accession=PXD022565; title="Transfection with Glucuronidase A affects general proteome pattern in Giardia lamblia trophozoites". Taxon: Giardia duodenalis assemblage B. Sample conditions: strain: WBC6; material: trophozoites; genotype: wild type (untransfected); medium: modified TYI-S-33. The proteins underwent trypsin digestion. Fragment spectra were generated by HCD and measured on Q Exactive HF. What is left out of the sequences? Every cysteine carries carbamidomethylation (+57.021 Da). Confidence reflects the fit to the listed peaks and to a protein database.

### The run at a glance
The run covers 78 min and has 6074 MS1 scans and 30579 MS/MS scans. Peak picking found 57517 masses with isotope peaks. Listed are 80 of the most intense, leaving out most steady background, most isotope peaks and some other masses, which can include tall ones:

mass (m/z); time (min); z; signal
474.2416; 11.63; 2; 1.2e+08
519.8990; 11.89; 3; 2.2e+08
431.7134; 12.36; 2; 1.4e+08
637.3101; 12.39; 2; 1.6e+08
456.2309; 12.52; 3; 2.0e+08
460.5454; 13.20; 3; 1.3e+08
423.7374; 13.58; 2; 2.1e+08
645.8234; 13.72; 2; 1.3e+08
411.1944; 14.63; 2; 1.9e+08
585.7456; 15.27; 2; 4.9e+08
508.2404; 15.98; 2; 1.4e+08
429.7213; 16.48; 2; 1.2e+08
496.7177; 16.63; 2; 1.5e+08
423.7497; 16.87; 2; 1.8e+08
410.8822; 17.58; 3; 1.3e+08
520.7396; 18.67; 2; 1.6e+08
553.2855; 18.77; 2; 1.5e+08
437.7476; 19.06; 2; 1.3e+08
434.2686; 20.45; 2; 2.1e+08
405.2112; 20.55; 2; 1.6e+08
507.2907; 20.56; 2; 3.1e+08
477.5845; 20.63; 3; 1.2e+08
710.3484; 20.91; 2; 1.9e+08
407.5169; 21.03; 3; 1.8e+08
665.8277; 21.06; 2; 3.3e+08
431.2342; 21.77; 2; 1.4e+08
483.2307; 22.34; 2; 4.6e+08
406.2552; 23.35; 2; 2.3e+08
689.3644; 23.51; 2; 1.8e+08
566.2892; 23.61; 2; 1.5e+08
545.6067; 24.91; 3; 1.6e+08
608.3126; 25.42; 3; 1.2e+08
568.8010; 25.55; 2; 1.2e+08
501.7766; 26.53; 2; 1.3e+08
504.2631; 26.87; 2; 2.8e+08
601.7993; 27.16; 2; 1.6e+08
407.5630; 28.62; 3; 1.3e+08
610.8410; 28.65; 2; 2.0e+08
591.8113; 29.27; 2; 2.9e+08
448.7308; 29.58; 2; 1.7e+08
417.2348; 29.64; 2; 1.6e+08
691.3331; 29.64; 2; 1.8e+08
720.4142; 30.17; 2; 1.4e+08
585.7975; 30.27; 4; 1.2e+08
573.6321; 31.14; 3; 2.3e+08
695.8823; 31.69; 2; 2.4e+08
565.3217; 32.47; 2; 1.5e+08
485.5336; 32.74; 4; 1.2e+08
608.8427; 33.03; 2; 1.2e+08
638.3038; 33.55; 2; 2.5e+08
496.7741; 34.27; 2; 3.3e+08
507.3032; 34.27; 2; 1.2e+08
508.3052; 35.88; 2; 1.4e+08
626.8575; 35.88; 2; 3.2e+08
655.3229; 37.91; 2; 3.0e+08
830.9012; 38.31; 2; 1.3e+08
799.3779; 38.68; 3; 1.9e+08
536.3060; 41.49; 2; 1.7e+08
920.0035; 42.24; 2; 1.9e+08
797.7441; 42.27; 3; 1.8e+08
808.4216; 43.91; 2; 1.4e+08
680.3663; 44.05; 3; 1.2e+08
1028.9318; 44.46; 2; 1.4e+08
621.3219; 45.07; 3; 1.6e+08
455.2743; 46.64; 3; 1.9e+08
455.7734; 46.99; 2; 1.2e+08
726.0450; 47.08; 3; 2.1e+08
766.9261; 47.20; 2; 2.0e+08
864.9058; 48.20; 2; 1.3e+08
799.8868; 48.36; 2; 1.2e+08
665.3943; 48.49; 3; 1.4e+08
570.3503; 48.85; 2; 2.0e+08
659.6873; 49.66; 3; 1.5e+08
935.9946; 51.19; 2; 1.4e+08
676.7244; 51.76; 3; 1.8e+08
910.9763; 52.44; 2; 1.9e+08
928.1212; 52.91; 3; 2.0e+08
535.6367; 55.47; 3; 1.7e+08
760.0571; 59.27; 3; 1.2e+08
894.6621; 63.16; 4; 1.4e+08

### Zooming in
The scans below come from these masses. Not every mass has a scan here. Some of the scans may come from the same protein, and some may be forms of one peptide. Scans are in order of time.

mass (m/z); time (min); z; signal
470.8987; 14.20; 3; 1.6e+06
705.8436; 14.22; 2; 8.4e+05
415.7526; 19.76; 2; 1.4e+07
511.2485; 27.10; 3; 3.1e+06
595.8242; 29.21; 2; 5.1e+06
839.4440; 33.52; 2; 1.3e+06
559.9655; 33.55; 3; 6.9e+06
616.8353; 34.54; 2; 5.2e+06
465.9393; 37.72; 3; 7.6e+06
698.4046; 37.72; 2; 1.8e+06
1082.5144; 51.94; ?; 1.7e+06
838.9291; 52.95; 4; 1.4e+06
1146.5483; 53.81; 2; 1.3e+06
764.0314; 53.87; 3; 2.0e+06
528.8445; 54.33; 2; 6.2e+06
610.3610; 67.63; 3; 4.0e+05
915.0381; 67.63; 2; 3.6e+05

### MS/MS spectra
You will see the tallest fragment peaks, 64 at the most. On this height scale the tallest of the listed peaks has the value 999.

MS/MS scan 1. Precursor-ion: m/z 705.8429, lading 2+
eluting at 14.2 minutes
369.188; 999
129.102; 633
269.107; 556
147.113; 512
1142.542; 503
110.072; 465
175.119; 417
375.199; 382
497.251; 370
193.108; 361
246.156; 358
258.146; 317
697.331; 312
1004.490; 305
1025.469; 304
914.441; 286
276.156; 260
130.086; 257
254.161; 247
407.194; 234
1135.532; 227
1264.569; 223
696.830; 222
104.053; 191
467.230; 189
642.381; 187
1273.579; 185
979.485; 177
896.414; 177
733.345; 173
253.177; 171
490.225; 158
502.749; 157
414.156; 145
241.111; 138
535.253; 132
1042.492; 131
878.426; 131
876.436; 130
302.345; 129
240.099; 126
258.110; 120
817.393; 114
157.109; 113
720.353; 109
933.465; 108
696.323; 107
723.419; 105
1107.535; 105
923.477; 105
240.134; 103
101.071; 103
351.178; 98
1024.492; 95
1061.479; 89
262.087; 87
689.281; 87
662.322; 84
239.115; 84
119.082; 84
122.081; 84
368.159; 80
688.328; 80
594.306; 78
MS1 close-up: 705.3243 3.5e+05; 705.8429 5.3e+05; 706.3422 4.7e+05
Putative IDs:
  RPDQPPGQGAMEK [almost certain]
Assigned peaks:
101.071 → immonium Q
104.053 → immonium M
129.102 → y1-H2O
130.086 → y1-NH3
147.113 → y1
254.161 → b2
258.146 → y2-H2O
276.156 → y2
351.178 → b3-H2O
369.188 → b3
407.194 → y3
467.230 → b9^2
497.251 → b4
502.749 → b10^2
535.253 → y5
594.306 → b5
696.830 → precursor-H2O^2
697.331 → precursor-NH3^2
817.393 → y8
876.436 → b8
914.441 → y9
933.465 → b9
1004.490 → b10
1024.492 → y10-H2O
1025.469 → y10-NH3
1042.492 → y10
1107.535 → a11
1135.532 → b11
1264.569 → b12

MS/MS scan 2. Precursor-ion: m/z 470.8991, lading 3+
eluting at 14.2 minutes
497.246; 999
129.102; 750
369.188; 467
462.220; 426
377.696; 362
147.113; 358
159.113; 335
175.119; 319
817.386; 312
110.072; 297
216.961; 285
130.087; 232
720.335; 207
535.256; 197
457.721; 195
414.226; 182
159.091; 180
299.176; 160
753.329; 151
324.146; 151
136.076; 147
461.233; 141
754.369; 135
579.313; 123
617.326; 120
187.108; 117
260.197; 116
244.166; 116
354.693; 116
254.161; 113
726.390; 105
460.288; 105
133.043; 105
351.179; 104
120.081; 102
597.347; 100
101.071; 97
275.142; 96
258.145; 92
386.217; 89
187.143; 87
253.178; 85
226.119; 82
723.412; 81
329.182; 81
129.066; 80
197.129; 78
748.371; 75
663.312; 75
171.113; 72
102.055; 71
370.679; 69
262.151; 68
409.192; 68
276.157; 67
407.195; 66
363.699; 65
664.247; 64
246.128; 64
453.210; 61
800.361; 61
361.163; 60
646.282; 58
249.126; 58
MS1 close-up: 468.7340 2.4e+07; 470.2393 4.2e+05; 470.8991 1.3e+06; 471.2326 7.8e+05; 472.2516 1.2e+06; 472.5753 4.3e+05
The same neutral mass as scan 1, in a different charge state and at about the same time. The peaks in common include that scan's b2, b3, b4, y1, y2, y3, y5 and y8.
Putative IDs:
  RPDQPPGQGAMEK [almost certain]
Assigned peaks:
101.071 → immonium Q
102.055 → immonium E
129.102 → y1-H2O
130.087 → y1-NH3
147.113 → y1
249.126 → b4^2
254.161 → b2
258.145 → y2-H2O
276.157 → y2
351.179 → b3-H2O
369.188 → b3
407.195 → y3
457.721 → y9^2
497.246 → b4
535.256 → y5
646.282 → y6-NH3
663.312 → y6
720.335 → y7
748.371 → b7
800.361 → y8-NH3
817.386 → y8

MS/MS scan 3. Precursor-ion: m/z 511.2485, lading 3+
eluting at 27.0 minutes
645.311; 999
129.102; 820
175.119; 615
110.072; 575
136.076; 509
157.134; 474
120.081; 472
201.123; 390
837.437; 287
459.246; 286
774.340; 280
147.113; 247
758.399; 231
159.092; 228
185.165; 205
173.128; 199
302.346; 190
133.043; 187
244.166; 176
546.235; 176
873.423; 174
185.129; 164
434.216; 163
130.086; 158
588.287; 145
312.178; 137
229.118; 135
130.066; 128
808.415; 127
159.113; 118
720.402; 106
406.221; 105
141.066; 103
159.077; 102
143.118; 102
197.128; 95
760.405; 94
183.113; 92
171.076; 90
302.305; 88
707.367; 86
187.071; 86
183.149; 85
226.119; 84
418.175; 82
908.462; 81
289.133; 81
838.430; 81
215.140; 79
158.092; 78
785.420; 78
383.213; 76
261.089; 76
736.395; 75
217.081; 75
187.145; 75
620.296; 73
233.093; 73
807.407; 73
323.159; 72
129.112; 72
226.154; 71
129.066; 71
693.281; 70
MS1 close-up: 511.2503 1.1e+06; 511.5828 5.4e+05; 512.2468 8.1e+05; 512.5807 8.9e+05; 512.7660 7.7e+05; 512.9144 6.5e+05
Putative IDs:
  CKEQLDIGEFHR [almost certain]
Assigned peaks:
110.072 → immonium H
120.081 → immonium F
129.112 → immonium R
133.043 → a1
158.092 → y1-NH3
175.119 → y1
289.133 → b2
312.178 → y2
323.159 → y5^2
418.175 → b3
459.246 → y3
546.235 → b4
588.287 → y4
645.311 → y5
758.399 → y6
774.340 → b6
873.423 → y7

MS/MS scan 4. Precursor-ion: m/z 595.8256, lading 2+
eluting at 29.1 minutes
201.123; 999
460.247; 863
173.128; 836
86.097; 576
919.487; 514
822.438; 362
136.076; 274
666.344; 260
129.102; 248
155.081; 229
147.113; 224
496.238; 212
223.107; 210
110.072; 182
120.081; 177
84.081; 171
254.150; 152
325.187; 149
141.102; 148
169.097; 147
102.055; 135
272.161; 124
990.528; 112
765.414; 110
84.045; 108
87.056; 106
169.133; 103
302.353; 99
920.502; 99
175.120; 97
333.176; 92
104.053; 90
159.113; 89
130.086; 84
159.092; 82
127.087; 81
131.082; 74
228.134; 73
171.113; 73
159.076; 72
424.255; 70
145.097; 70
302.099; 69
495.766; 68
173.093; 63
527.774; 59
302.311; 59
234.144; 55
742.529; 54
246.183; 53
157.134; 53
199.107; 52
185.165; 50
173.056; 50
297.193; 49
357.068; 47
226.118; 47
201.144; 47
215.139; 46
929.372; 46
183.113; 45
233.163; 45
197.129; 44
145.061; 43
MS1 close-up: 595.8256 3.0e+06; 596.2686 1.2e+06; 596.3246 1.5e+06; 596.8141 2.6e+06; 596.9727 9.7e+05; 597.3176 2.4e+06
Putative IDs:
  SLAPGVAVYGEK [almost certain]
Assigned peaks:
84.045 → immonium E-H2O
84.081 → immonium K-NH3
86.097 → immonium L/I
102.055 → immonium E
127.087 → int PG-CO
129.102 → y1-H2O
130.086 → y1-NH3
136.076 → immonium Y
141.102 → int AP-CO
147.113 → y1
155.081 → int PG
169.097 → int AP
171.113 → int VA
173.128 → a2
183.113 → b2-H2O
201.123 → b2
226.118 → int APG
228.134 → int GVA
254.150 → b3-H2O
272.161 → b3
325.187 → int APGV
333.176 → y3
424.255 → int PGVAV
460.247 → y9^2
495.766 → y10^2
496.238 → y4
666.344 → y6
765.414 → y7
822.438 → y8
919.487 → y9
990.528 → y10

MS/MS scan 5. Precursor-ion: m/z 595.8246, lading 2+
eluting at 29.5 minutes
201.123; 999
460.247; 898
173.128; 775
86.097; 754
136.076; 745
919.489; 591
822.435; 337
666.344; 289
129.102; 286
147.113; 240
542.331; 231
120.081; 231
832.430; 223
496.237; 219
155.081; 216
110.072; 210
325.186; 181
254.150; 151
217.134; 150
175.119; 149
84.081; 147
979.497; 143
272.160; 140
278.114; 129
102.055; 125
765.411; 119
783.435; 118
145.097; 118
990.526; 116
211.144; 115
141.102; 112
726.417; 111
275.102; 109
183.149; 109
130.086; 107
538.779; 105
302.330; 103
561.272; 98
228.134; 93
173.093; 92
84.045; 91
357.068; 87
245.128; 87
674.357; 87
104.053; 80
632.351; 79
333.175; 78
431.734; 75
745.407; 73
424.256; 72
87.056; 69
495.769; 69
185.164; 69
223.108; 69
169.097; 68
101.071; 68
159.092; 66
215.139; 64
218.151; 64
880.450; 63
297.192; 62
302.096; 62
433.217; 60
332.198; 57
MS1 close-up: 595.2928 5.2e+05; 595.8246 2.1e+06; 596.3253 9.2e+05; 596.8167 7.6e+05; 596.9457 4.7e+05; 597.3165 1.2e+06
The same precursor as scan 4 and at about the same time. The peaks in common include that scan's y4, y6, y7, y8, y9, y9^2, y10 and y10^2.
Putative IDs:
  SLAPGVAVYGEK [almost certain]
Assigned peaks:
84.045 → immonium E-H2O
84.081 → immonium K-NH3
86.097 → immonium L/I
102.055 → immonium E
129.102 → y1-H2O
130.086 → y1-NH3
136.076 → immonium Y
141.102 → int AP-CO
147.113 → y1
155.081 → int PG
169.097 → int AP
173.128 → a2
201.123 → b2
228.134 → int GVA
254.150 → b3-H2O
272.160 → b3
325.186 → int APGV
333.175 → y3
424.256 → int PGVAV
460.247 → y9^2
495.769 → y10^2
496.237 → y4
666.344 → y6
765.411 → y7
822.435 → y8
919.489 → y9
990.526 → y10

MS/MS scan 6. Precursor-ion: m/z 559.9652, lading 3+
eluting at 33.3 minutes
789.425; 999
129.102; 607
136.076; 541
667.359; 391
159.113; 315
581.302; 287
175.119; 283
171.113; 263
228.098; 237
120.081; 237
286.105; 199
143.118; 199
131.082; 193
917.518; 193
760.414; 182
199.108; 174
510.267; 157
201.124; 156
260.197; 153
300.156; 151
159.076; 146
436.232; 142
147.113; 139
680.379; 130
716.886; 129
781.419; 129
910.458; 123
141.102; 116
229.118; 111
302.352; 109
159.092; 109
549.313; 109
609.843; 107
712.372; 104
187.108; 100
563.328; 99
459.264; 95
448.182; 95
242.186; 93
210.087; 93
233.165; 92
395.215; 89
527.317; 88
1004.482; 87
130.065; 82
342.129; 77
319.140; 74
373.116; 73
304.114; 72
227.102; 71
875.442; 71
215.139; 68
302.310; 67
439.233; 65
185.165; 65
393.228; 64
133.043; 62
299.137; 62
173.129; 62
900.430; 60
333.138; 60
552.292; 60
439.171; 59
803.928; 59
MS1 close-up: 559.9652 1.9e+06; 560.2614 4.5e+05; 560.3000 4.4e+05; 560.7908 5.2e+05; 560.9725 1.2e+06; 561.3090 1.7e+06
Putative IDs:
  ASSVDSTLKPEAVFAR [almost certain]
Assigned peaks:
120.081 → immonium F
131.082 → a2
159.076 → b2
175.119 → y1
228.098 → b3-H2O
286.105 → int DST-H2O
300.156 → int EAV
304.114 → int DST
393.228 → y3
395.215 → y7^2
436.232 → b9-H2O^2
459.264 → y8^2
563.328 → y5
609.843 → y11^2
667.359 → y12^2
716.886 → y13^2
760.414 → y14^2
789.425 → y7
803.928 → y15^2
917.518 → y8

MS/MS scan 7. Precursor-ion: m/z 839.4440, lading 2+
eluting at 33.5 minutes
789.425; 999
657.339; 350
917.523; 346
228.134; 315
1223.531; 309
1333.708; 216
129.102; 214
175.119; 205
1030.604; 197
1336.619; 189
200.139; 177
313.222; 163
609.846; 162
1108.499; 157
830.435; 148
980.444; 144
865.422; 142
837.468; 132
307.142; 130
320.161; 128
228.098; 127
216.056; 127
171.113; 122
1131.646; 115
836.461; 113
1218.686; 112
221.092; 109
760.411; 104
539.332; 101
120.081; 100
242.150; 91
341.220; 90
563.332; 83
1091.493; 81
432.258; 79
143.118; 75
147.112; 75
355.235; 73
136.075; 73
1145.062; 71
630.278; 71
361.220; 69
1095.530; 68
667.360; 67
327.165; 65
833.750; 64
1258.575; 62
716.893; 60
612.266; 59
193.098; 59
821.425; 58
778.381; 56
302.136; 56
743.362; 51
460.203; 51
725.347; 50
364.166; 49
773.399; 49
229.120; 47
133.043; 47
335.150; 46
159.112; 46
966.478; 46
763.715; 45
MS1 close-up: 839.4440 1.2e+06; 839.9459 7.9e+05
Same neutral mass as scan 6, at another charge and at about the same time. Recurring here: scan 6's y1, y5, y7, y8, y11^2, y12^2, y13^2 and y14^2.
Putative IDs:
  ASSVDSTLKPEAVFAR [almost certain]
Assigned peaks:
120.081 → immonium F
143.118 → int AV-CO
171.113 → int AV
175.119 → y1
228.098 → b3-H2O
302.136 → int SVD
327.165 → b4-H2O
460.203 → b5
563.332 → y5
609.846 → y11^2
630.278 → b7-H2O
667.360 → y12^2
716.893 → y13^2
743.362 → b8-H2O
760.411 → y14^2
789.425 → y7
830.435 → precursor-H2O^2
917.523 → y8
1030.604 → y9
1131.646 → y10
1218.686 → y11
1333.708 → y12

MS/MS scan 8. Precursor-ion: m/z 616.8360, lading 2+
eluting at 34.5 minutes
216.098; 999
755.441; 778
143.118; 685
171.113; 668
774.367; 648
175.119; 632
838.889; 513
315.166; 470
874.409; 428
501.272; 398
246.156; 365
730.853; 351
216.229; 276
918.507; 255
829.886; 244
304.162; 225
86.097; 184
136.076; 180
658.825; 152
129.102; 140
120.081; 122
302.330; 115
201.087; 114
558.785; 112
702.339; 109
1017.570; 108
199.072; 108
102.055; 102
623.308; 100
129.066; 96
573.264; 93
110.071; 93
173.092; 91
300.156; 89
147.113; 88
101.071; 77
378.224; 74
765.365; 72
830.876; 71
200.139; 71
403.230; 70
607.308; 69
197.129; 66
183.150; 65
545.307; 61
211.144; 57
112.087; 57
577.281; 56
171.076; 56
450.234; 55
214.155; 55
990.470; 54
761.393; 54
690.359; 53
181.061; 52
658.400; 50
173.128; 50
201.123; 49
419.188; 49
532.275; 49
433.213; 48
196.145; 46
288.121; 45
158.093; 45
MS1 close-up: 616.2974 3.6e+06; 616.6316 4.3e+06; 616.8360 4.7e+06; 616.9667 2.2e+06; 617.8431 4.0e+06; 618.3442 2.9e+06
Putative IDs:
  TNVYPIIADAR [almost certain]
Assigned peaks:
86.097 → immonium L/I
112.087 → immonium R-NH3
136.076 → immonium Y
158.093 → y1-NH3
175.119 → y1
199.072 → b2-NH3
216.098 → b2
246.156 → y2
300.156 → int IAD
315.166 → b3
378.224 → y7^2
545.307 → y5
755.441 → y7
918.507 → y8
1017.570 → y9

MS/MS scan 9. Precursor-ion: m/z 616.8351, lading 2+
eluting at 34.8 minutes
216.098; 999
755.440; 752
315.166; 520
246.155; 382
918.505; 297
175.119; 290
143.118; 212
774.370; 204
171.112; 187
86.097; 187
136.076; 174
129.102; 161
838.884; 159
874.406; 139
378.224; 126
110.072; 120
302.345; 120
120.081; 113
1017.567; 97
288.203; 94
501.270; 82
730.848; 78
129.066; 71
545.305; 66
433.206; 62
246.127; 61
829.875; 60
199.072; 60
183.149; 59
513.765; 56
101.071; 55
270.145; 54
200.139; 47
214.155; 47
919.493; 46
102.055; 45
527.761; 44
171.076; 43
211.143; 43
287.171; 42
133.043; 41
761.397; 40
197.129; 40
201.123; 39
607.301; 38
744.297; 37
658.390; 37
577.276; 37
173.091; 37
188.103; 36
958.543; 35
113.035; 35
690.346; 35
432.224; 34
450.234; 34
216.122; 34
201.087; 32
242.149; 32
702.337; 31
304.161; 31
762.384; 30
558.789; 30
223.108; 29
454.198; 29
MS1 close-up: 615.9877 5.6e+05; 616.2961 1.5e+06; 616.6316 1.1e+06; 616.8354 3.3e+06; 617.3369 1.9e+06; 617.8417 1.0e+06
The same precursor as scan 8 and at about the same time. Recurring here: that scan's b3, y1, y2, y5, y7, y7^2, y8 and y9.
Putative IDs:
  TNVYPIIADAR [almost certain]
Assigned peaks:
86.097 → immonium L/I
136.076 → immonium Y
175.119 → y1
183.149 → int PI-CO
188.103 → a2
199.072 → b2-NH3
211.143 → int PI
216.098 → b2
246.155 → y2
287.171 → a3
315.166 → b3
378.224 → y7^2
432.224 → y4
545.305 → y5
658.390 → y6
755.440 → y7
918.505 → y8
1017.567 → y9

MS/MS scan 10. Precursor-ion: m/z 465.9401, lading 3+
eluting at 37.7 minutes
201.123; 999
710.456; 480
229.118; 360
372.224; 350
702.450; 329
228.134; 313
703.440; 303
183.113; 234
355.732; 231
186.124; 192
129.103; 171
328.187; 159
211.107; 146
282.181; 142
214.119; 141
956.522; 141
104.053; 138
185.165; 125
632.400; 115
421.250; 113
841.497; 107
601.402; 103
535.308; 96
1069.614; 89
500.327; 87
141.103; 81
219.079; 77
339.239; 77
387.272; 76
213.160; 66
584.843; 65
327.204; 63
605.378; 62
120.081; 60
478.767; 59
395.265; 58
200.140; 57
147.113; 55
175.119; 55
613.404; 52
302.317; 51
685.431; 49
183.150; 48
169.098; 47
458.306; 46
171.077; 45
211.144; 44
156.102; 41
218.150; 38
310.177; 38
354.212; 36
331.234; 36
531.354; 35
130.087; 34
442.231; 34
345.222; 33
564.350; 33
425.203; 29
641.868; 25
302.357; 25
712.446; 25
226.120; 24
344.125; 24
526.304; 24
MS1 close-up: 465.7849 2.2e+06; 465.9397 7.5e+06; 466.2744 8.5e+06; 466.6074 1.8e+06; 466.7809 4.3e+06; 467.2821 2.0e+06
Putative IDs:
  LNVLDMPIKPGAK [almost certain]
Assigned peaks:
104.053 → immonium M
129.103 → y1-H2O
130.087 → y1-NH3
147.113 → y1
183.150 → int PI-CO
185.165 → int VL-CO
186.124 → int NV-CO
200.140 → a2
201.123 → y2-NH3
211.107 → b2-NH3
211.144 → int PI
213.160 → int VL
214.119 → int NV
218.150 → y2
226.120 → int PGA
228.134 → b2
310.177 → b3-NH3
327.204 → b3
339.239 → int PIK
344.125 → int DMP
354.212 → y4-H2O
355.732 → y7^2
372.224 → y4
421.250 → y8^2
442.231 → int NVLD
478.767 → y9^2
526.304 → y10-H2O^2
535.308 → y10^2
564.350 → int PIKPGA
584.843 → y11^2
613.404 → y6
641.868 → y12^2
710.456 → y7
841.497 → y8
956.522 → y9
1069.614 → y10
Looks chimeric with: EVVFLVAR (2+), giving y1 175.119, b2 229.118, b3 328.187, y3 345.222, y4 458.306, y5 605.378

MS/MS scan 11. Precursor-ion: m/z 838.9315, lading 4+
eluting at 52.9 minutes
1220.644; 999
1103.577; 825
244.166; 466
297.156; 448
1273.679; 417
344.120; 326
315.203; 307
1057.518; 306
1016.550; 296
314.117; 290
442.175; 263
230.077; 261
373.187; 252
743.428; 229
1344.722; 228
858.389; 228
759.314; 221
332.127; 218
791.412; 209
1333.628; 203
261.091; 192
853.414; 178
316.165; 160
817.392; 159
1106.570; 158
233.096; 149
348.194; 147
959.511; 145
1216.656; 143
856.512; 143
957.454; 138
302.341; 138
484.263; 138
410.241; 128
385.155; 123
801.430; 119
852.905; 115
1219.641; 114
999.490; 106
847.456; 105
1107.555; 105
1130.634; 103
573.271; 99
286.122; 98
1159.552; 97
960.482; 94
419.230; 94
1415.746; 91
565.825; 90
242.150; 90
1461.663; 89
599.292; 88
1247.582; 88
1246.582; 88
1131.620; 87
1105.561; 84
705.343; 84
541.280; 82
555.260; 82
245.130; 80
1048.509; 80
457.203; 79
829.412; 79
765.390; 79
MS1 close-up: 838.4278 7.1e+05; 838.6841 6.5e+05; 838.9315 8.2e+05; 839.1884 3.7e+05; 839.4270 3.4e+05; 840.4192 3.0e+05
Putative IDs:
  VLYLGAASGTTVSHVSDIVGPTGAVYAVEFSQR via the M+1 peak [less likely]
Assigned peaks:
373.187 → y3-NH3
765.390 → y6
847.456 → y16^2
999.490 → y8
1016.550 → b11-H2O
1057.518 → y20-H2O^2
1220.644 → b13

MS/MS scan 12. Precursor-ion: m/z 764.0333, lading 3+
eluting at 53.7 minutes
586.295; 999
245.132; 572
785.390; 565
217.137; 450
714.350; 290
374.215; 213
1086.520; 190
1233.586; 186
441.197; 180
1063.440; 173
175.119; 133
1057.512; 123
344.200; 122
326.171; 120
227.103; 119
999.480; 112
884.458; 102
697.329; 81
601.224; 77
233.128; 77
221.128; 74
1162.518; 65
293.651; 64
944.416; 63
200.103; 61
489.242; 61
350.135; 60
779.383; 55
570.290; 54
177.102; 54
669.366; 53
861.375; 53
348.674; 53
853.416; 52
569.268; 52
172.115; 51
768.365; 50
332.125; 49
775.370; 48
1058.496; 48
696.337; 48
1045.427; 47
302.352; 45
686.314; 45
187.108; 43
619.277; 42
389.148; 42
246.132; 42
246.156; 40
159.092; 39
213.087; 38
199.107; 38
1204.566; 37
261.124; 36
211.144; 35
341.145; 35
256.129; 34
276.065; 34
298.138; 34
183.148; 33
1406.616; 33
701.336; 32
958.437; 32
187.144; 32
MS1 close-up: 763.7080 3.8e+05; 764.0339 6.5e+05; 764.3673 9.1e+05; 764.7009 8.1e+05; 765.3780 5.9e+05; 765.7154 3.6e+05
Putative IDs:
  MIVPEVDCIFSDVAQPDQAR [almost certain]
Assigned peaks:
175.119 → y1
199.107 → int PE-CO
200.103 → int AQ
213.087 → int PD
217.137 → a2
227.103 → int PE
245.132 → b2
246.156 → y2
276.065 → int DC
293.651 → y5^2
326.171 → int VPE
332.125 → int FSD-H2O
341.145 → int QPD
344.200 → b3
348.674 → y6-H2O^2
350.135 → int FSD
374.215 → y3
389.148 → int DCI
441.197 → int PEVD
489.242 → y4
569.268 → y5-NH3
570.290 → b5
586.295 → y5
601.224 → int PEVDC
669.366 → b6
696.337 → y6-H2O
697.329 → y6-NH3
714.350 → y6
768.365 → y7-NH3
785.390 → y7
884.458 → y8
944.416 → b8
999.480 → y9
1057.512 → b9
1086.520 → y10
1204.566 → b10
1233.586 → y11
1406.616 → b12

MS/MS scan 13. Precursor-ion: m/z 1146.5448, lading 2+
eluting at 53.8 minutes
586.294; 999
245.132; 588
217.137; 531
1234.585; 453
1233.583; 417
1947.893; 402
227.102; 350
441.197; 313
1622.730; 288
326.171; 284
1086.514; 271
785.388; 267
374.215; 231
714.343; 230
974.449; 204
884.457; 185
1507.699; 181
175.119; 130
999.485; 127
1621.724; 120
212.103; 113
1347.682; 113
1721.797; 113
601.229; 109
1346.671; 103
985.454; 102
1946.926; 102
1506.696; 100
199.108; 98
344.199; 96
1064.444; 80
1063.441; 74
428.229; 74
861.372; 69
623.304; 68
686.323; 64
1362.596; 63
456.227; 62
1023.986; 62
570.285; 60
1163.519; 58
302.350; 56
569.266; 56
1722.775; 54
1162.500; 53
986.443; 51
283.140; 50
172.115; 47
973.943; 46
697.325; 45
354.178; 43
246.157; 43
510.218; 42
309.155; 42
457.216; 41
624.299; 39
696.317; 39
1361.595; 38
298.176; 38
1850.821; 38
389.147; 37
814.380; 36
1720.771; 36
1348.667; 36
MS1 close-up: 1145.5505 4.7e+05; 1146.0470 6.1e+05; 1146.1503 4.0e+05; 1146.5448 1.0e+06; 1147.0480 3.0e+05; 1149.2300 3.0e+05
Putative IDs:
  MIVPEVDCIFSDVAQPDQAR via the M+2 peak [almost certain]
Assigned peaks:
175.119 → y1
199.108 → int PE-CO
217.137 → a2
227.102 → int PE
245.132 → b2
246.157 → y2
326.171 → int VPE
344.199 → b3
374.215 → y3
389.147 → int DCI
441.197 → int PEVD
569.266 → y5-NH3
586.294 → y5
601.229 → int PEVDC
697.325 → y6-NH3
785.388 → y7
884.457 → y8
973.943 → y17^2
974.449 → y17^2+i
999.485 → y9
1086.514 → y10
1233.583 → y11
1234.585 → y11+i
1346.671 → y12
1347.682 → y12+i
1506.696 → y13
1507.699 → y13+i
1621.724 → y14
1622.730 → y14+i

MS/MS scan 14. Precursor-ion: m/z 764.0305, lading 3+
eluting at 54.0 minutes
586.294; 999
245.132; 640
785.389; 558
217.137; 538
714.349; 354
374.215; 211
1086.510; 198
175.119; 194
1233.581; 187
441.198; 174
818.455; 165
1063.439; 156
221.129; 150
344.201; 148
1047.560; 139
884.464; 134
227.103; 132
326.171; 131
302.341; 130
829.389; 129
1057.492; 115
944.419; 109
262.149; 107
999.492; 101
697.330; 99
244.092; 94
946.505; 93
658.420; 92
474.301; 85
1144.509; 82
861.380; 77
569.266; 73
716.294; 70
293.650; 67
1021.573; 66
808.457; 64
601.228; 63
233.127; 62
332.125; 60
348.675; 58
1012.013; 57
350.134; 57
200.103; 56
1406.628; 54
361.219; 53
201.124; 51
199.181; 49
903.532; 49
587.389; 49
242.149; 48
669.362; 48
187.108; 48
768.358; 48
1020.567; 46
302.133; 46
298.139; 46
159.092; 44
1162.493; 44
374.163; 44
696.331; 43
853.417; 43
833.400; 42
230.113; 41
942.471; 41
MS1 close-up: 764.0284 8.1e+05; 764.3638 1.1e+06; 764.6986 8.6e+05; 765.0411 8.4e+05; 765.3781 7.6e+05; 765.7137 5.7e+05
Same precursor as scan 12 and at about the same time. Shared peaks include that scan's y5, y5^2, y6, y7, y8, y9, y10 and y11.
Putative IDs:
  MIVPEVDCIFSDVAQPDQAR [almost certain]
Assigned peaks:
175.119 → y1
200.103 → int AQ
217.137 → a2
227.103 → int PE
244.092 → int DQ
245.132 → b2
293.650 → y5^2
302.133 → int SDV
326.171 → int VPE
332.125 → int FSD-H2O
344.201 → b3
348.675 → y6-H2O^2
350.134 → int FSD
374.215 → y3
441.198 → int PEVD
569.266 → y5-NH3
586.294 → y5
601.228 → int PEVDC
669.362 → b6
697.330 → y6-NH3
714.349 → y6
768.358 → y7-NH3
785.389 → y7
884.464 → y8
944.419 → b8
999.492 → y9
1057.492 → b9
1086.510 → y10
1233.581 → y11
1406.628 → b12

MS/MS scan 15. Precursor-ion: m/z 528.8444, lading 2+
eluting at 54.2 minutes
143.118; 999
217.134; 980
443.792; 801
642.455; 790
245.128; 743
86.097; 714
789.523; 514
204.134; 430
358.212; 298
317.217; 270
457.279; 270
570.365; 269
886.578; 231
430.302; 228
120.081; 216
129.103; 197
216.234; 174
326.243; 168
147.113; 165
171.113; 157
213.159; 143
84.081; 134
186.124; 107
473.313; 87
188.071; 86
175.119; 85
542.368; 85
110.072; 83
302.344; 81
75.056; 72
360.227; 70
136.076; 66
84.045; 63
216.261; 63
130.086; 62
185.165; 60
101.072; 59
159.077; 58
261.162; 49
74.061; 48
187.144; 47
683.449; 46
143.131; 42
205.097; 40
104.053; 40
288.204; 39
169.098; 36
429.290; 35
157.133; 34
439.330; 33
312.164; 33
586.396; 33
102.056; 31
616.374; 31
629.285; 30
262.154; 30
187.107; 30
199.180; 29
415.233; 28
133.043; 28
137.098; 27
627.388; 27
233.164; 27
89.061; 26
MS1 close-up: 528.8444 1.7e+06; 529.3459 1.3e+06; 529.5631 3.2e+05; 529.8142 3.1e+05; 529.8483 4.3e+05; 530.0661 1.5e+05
Putative IDs:
  GIPFIVLIGK [almost certain]
Assigned peaks:
84.081 → immonium K-NH3
86.097 → immonium L/I
120.081 → immonium F
129.103 → y1-H2O
130.086 → y1-NH3
143.118 → a2
147.113 → y1
171.113 → b2
185.165 → int IV-CO
186.124 → y2-H2O
187.107 → y2-NH3
204.134 → y2
213.159 → int IV
217.134 → int PF-CO
233.164 → int FI-CO
245.128 → int PF
261.162 → int FI
317.217 → y3
326.243 → int IVL
358.212 → int IPF
360.227 → int FIV
415.233 → b4
430.302 → y4
439.330 → int IVLI
443.792 → y8^2
457.279 → int PFIV
473.313 → int FIVL
570.365 → int PFIVL
627.388 → b6
642.455 → y6
683.449 → int PFIVLI
789.523 → y7
886.578 → y8

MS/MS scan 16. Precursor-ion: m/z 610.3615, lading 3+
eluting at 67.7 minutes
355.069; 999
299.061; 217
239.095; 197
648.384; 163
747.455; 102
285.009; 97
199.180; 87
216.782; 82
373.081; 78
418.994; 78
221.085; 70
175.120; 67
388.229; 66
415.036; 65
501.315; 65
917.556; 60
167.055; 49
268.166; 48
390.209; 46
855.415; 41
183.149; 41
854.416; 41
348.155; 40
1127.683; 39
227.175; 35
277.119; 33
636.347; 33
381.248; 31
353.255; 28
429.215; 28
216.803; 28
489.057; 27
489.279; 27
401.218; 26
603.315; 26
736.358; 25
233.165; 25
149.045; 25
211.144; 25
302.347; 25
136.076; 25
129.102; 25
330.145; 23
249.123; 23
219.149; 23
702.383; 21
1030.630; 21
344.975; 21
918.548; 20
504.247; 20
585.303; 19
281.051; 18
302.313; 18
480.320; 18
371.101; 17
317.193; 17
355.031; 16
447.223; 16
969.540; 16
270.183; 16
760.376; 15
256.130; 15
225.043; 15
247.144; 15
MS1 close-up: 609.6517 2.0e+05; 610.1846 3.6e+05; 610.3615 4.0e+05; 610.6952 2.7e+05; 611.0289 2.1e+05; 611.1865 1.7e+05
Putative IDs:
  EFAVVGVPLGIVFIAAAR [almost certain]
Assigned peaks:
175.120 → y1
249.123 → a2
268.166 → int PLG
270.183 → int AVV
277.119 → b2
317.193 → y3
330.145 → b3-H2O
348.155 → b3
381.248 → int PLGI
388.229 → y4
429.215 → b4-H2O
447.223 → b4
480.320 → int PLGIV
501.315 → y5
585.303 → b6-H2O
603.315 → b6
648.384 → y6
702.383 → b7
747.455 → y7
917.556 → y9
969.540 → b10
1030.630 → y10
1127.683 → y11
Looks chimeric with: LISPAM[+15.9949]MLVSMFVSQR (3+), giving b2 227.175, y3 390.209, y4 489.279, y5 636.347, b7 760.376, y7 854.416

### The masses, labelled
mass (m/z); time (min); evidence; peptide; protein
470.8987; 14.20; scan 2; RPDQPPGQGAMEK; -
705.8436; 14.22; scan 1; RPDQPPGQGAMEK; -
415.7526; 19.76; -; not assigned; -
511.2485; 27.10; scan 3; CKEQLDIGEFHR; rRNA 2'-O-methyltransferase fibrillarin (A0A132NWJ8)
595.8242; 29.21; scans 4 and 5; SLAPGVAVYGEK; rRNA 2'-O-methyltransferase fibrillarin (A0A132NWJ8)
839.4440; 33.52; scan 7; ASSVDSTLKPEAVFAR; rRNA 2'-O-methyltransferase fibrillarin (A0A132NWJ8)
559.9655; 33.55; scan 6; ASSVDSTLKPEAVFAR; rRNA 2'-O-methyltransferase fibrillarin (A0A132NWJ8)
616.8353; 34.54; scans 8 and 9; TNVYPIIADAR; rRNA 2'-O-methyltransferase fibrillarin (A0A132NWJ8)
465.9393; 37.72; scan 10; LNVLDMPIKPGAK; rRNA 2'-O-methyltransferase fibrillarin (A0A132NWJ8)
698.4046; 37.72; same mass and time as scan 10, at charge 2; LNVLDMPIKPGAK; rRNA 2'-O-methyltransferase fibrillarin (A0A132NWJ8)
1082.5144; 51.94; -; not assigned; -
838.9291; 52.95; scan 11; VLYLGAASGTTVSHVSDIVGPTGAVYAVEFSQR via the M+1 peak (only a guess); rRNA 2'-O-methyltransferase fibrillarin (A0A132NWJ8), if the peptide is right
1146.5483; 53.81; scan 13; MIVPEVDCIFSDVAQPDQAR via the M+2 peak; rRNA 2'-O-methyltransferase fibrillarin (A0A132NWJ8)
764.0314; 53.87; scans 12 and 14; MIVPEVDCIFSDVAQPDQAR; rRNA 2'-O-methyltransferase fibrillarin (A0A132NWJ8)
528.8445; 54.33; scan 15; GIPFIVLIGK; -
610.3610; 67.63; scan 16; EFAVVGVPLGIVFIAAAR; -
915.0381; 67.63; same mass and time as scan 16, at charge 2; EFAVVGVPLGIVFIAAAR; -

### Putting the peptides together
- Scans 3, 4, 5, 6, 7, 8, 9, 10, 12, 13 and 14: 6 peptides of rRNA 2'-O-methyltransferase fibrillarin (QR46_1572, A0A132NWJ8). These scans cover residues 119-130, 159-171, 217-227, 234-253, 275-290 and 302-313 of its 327 residues. Scan 11 may belong here too.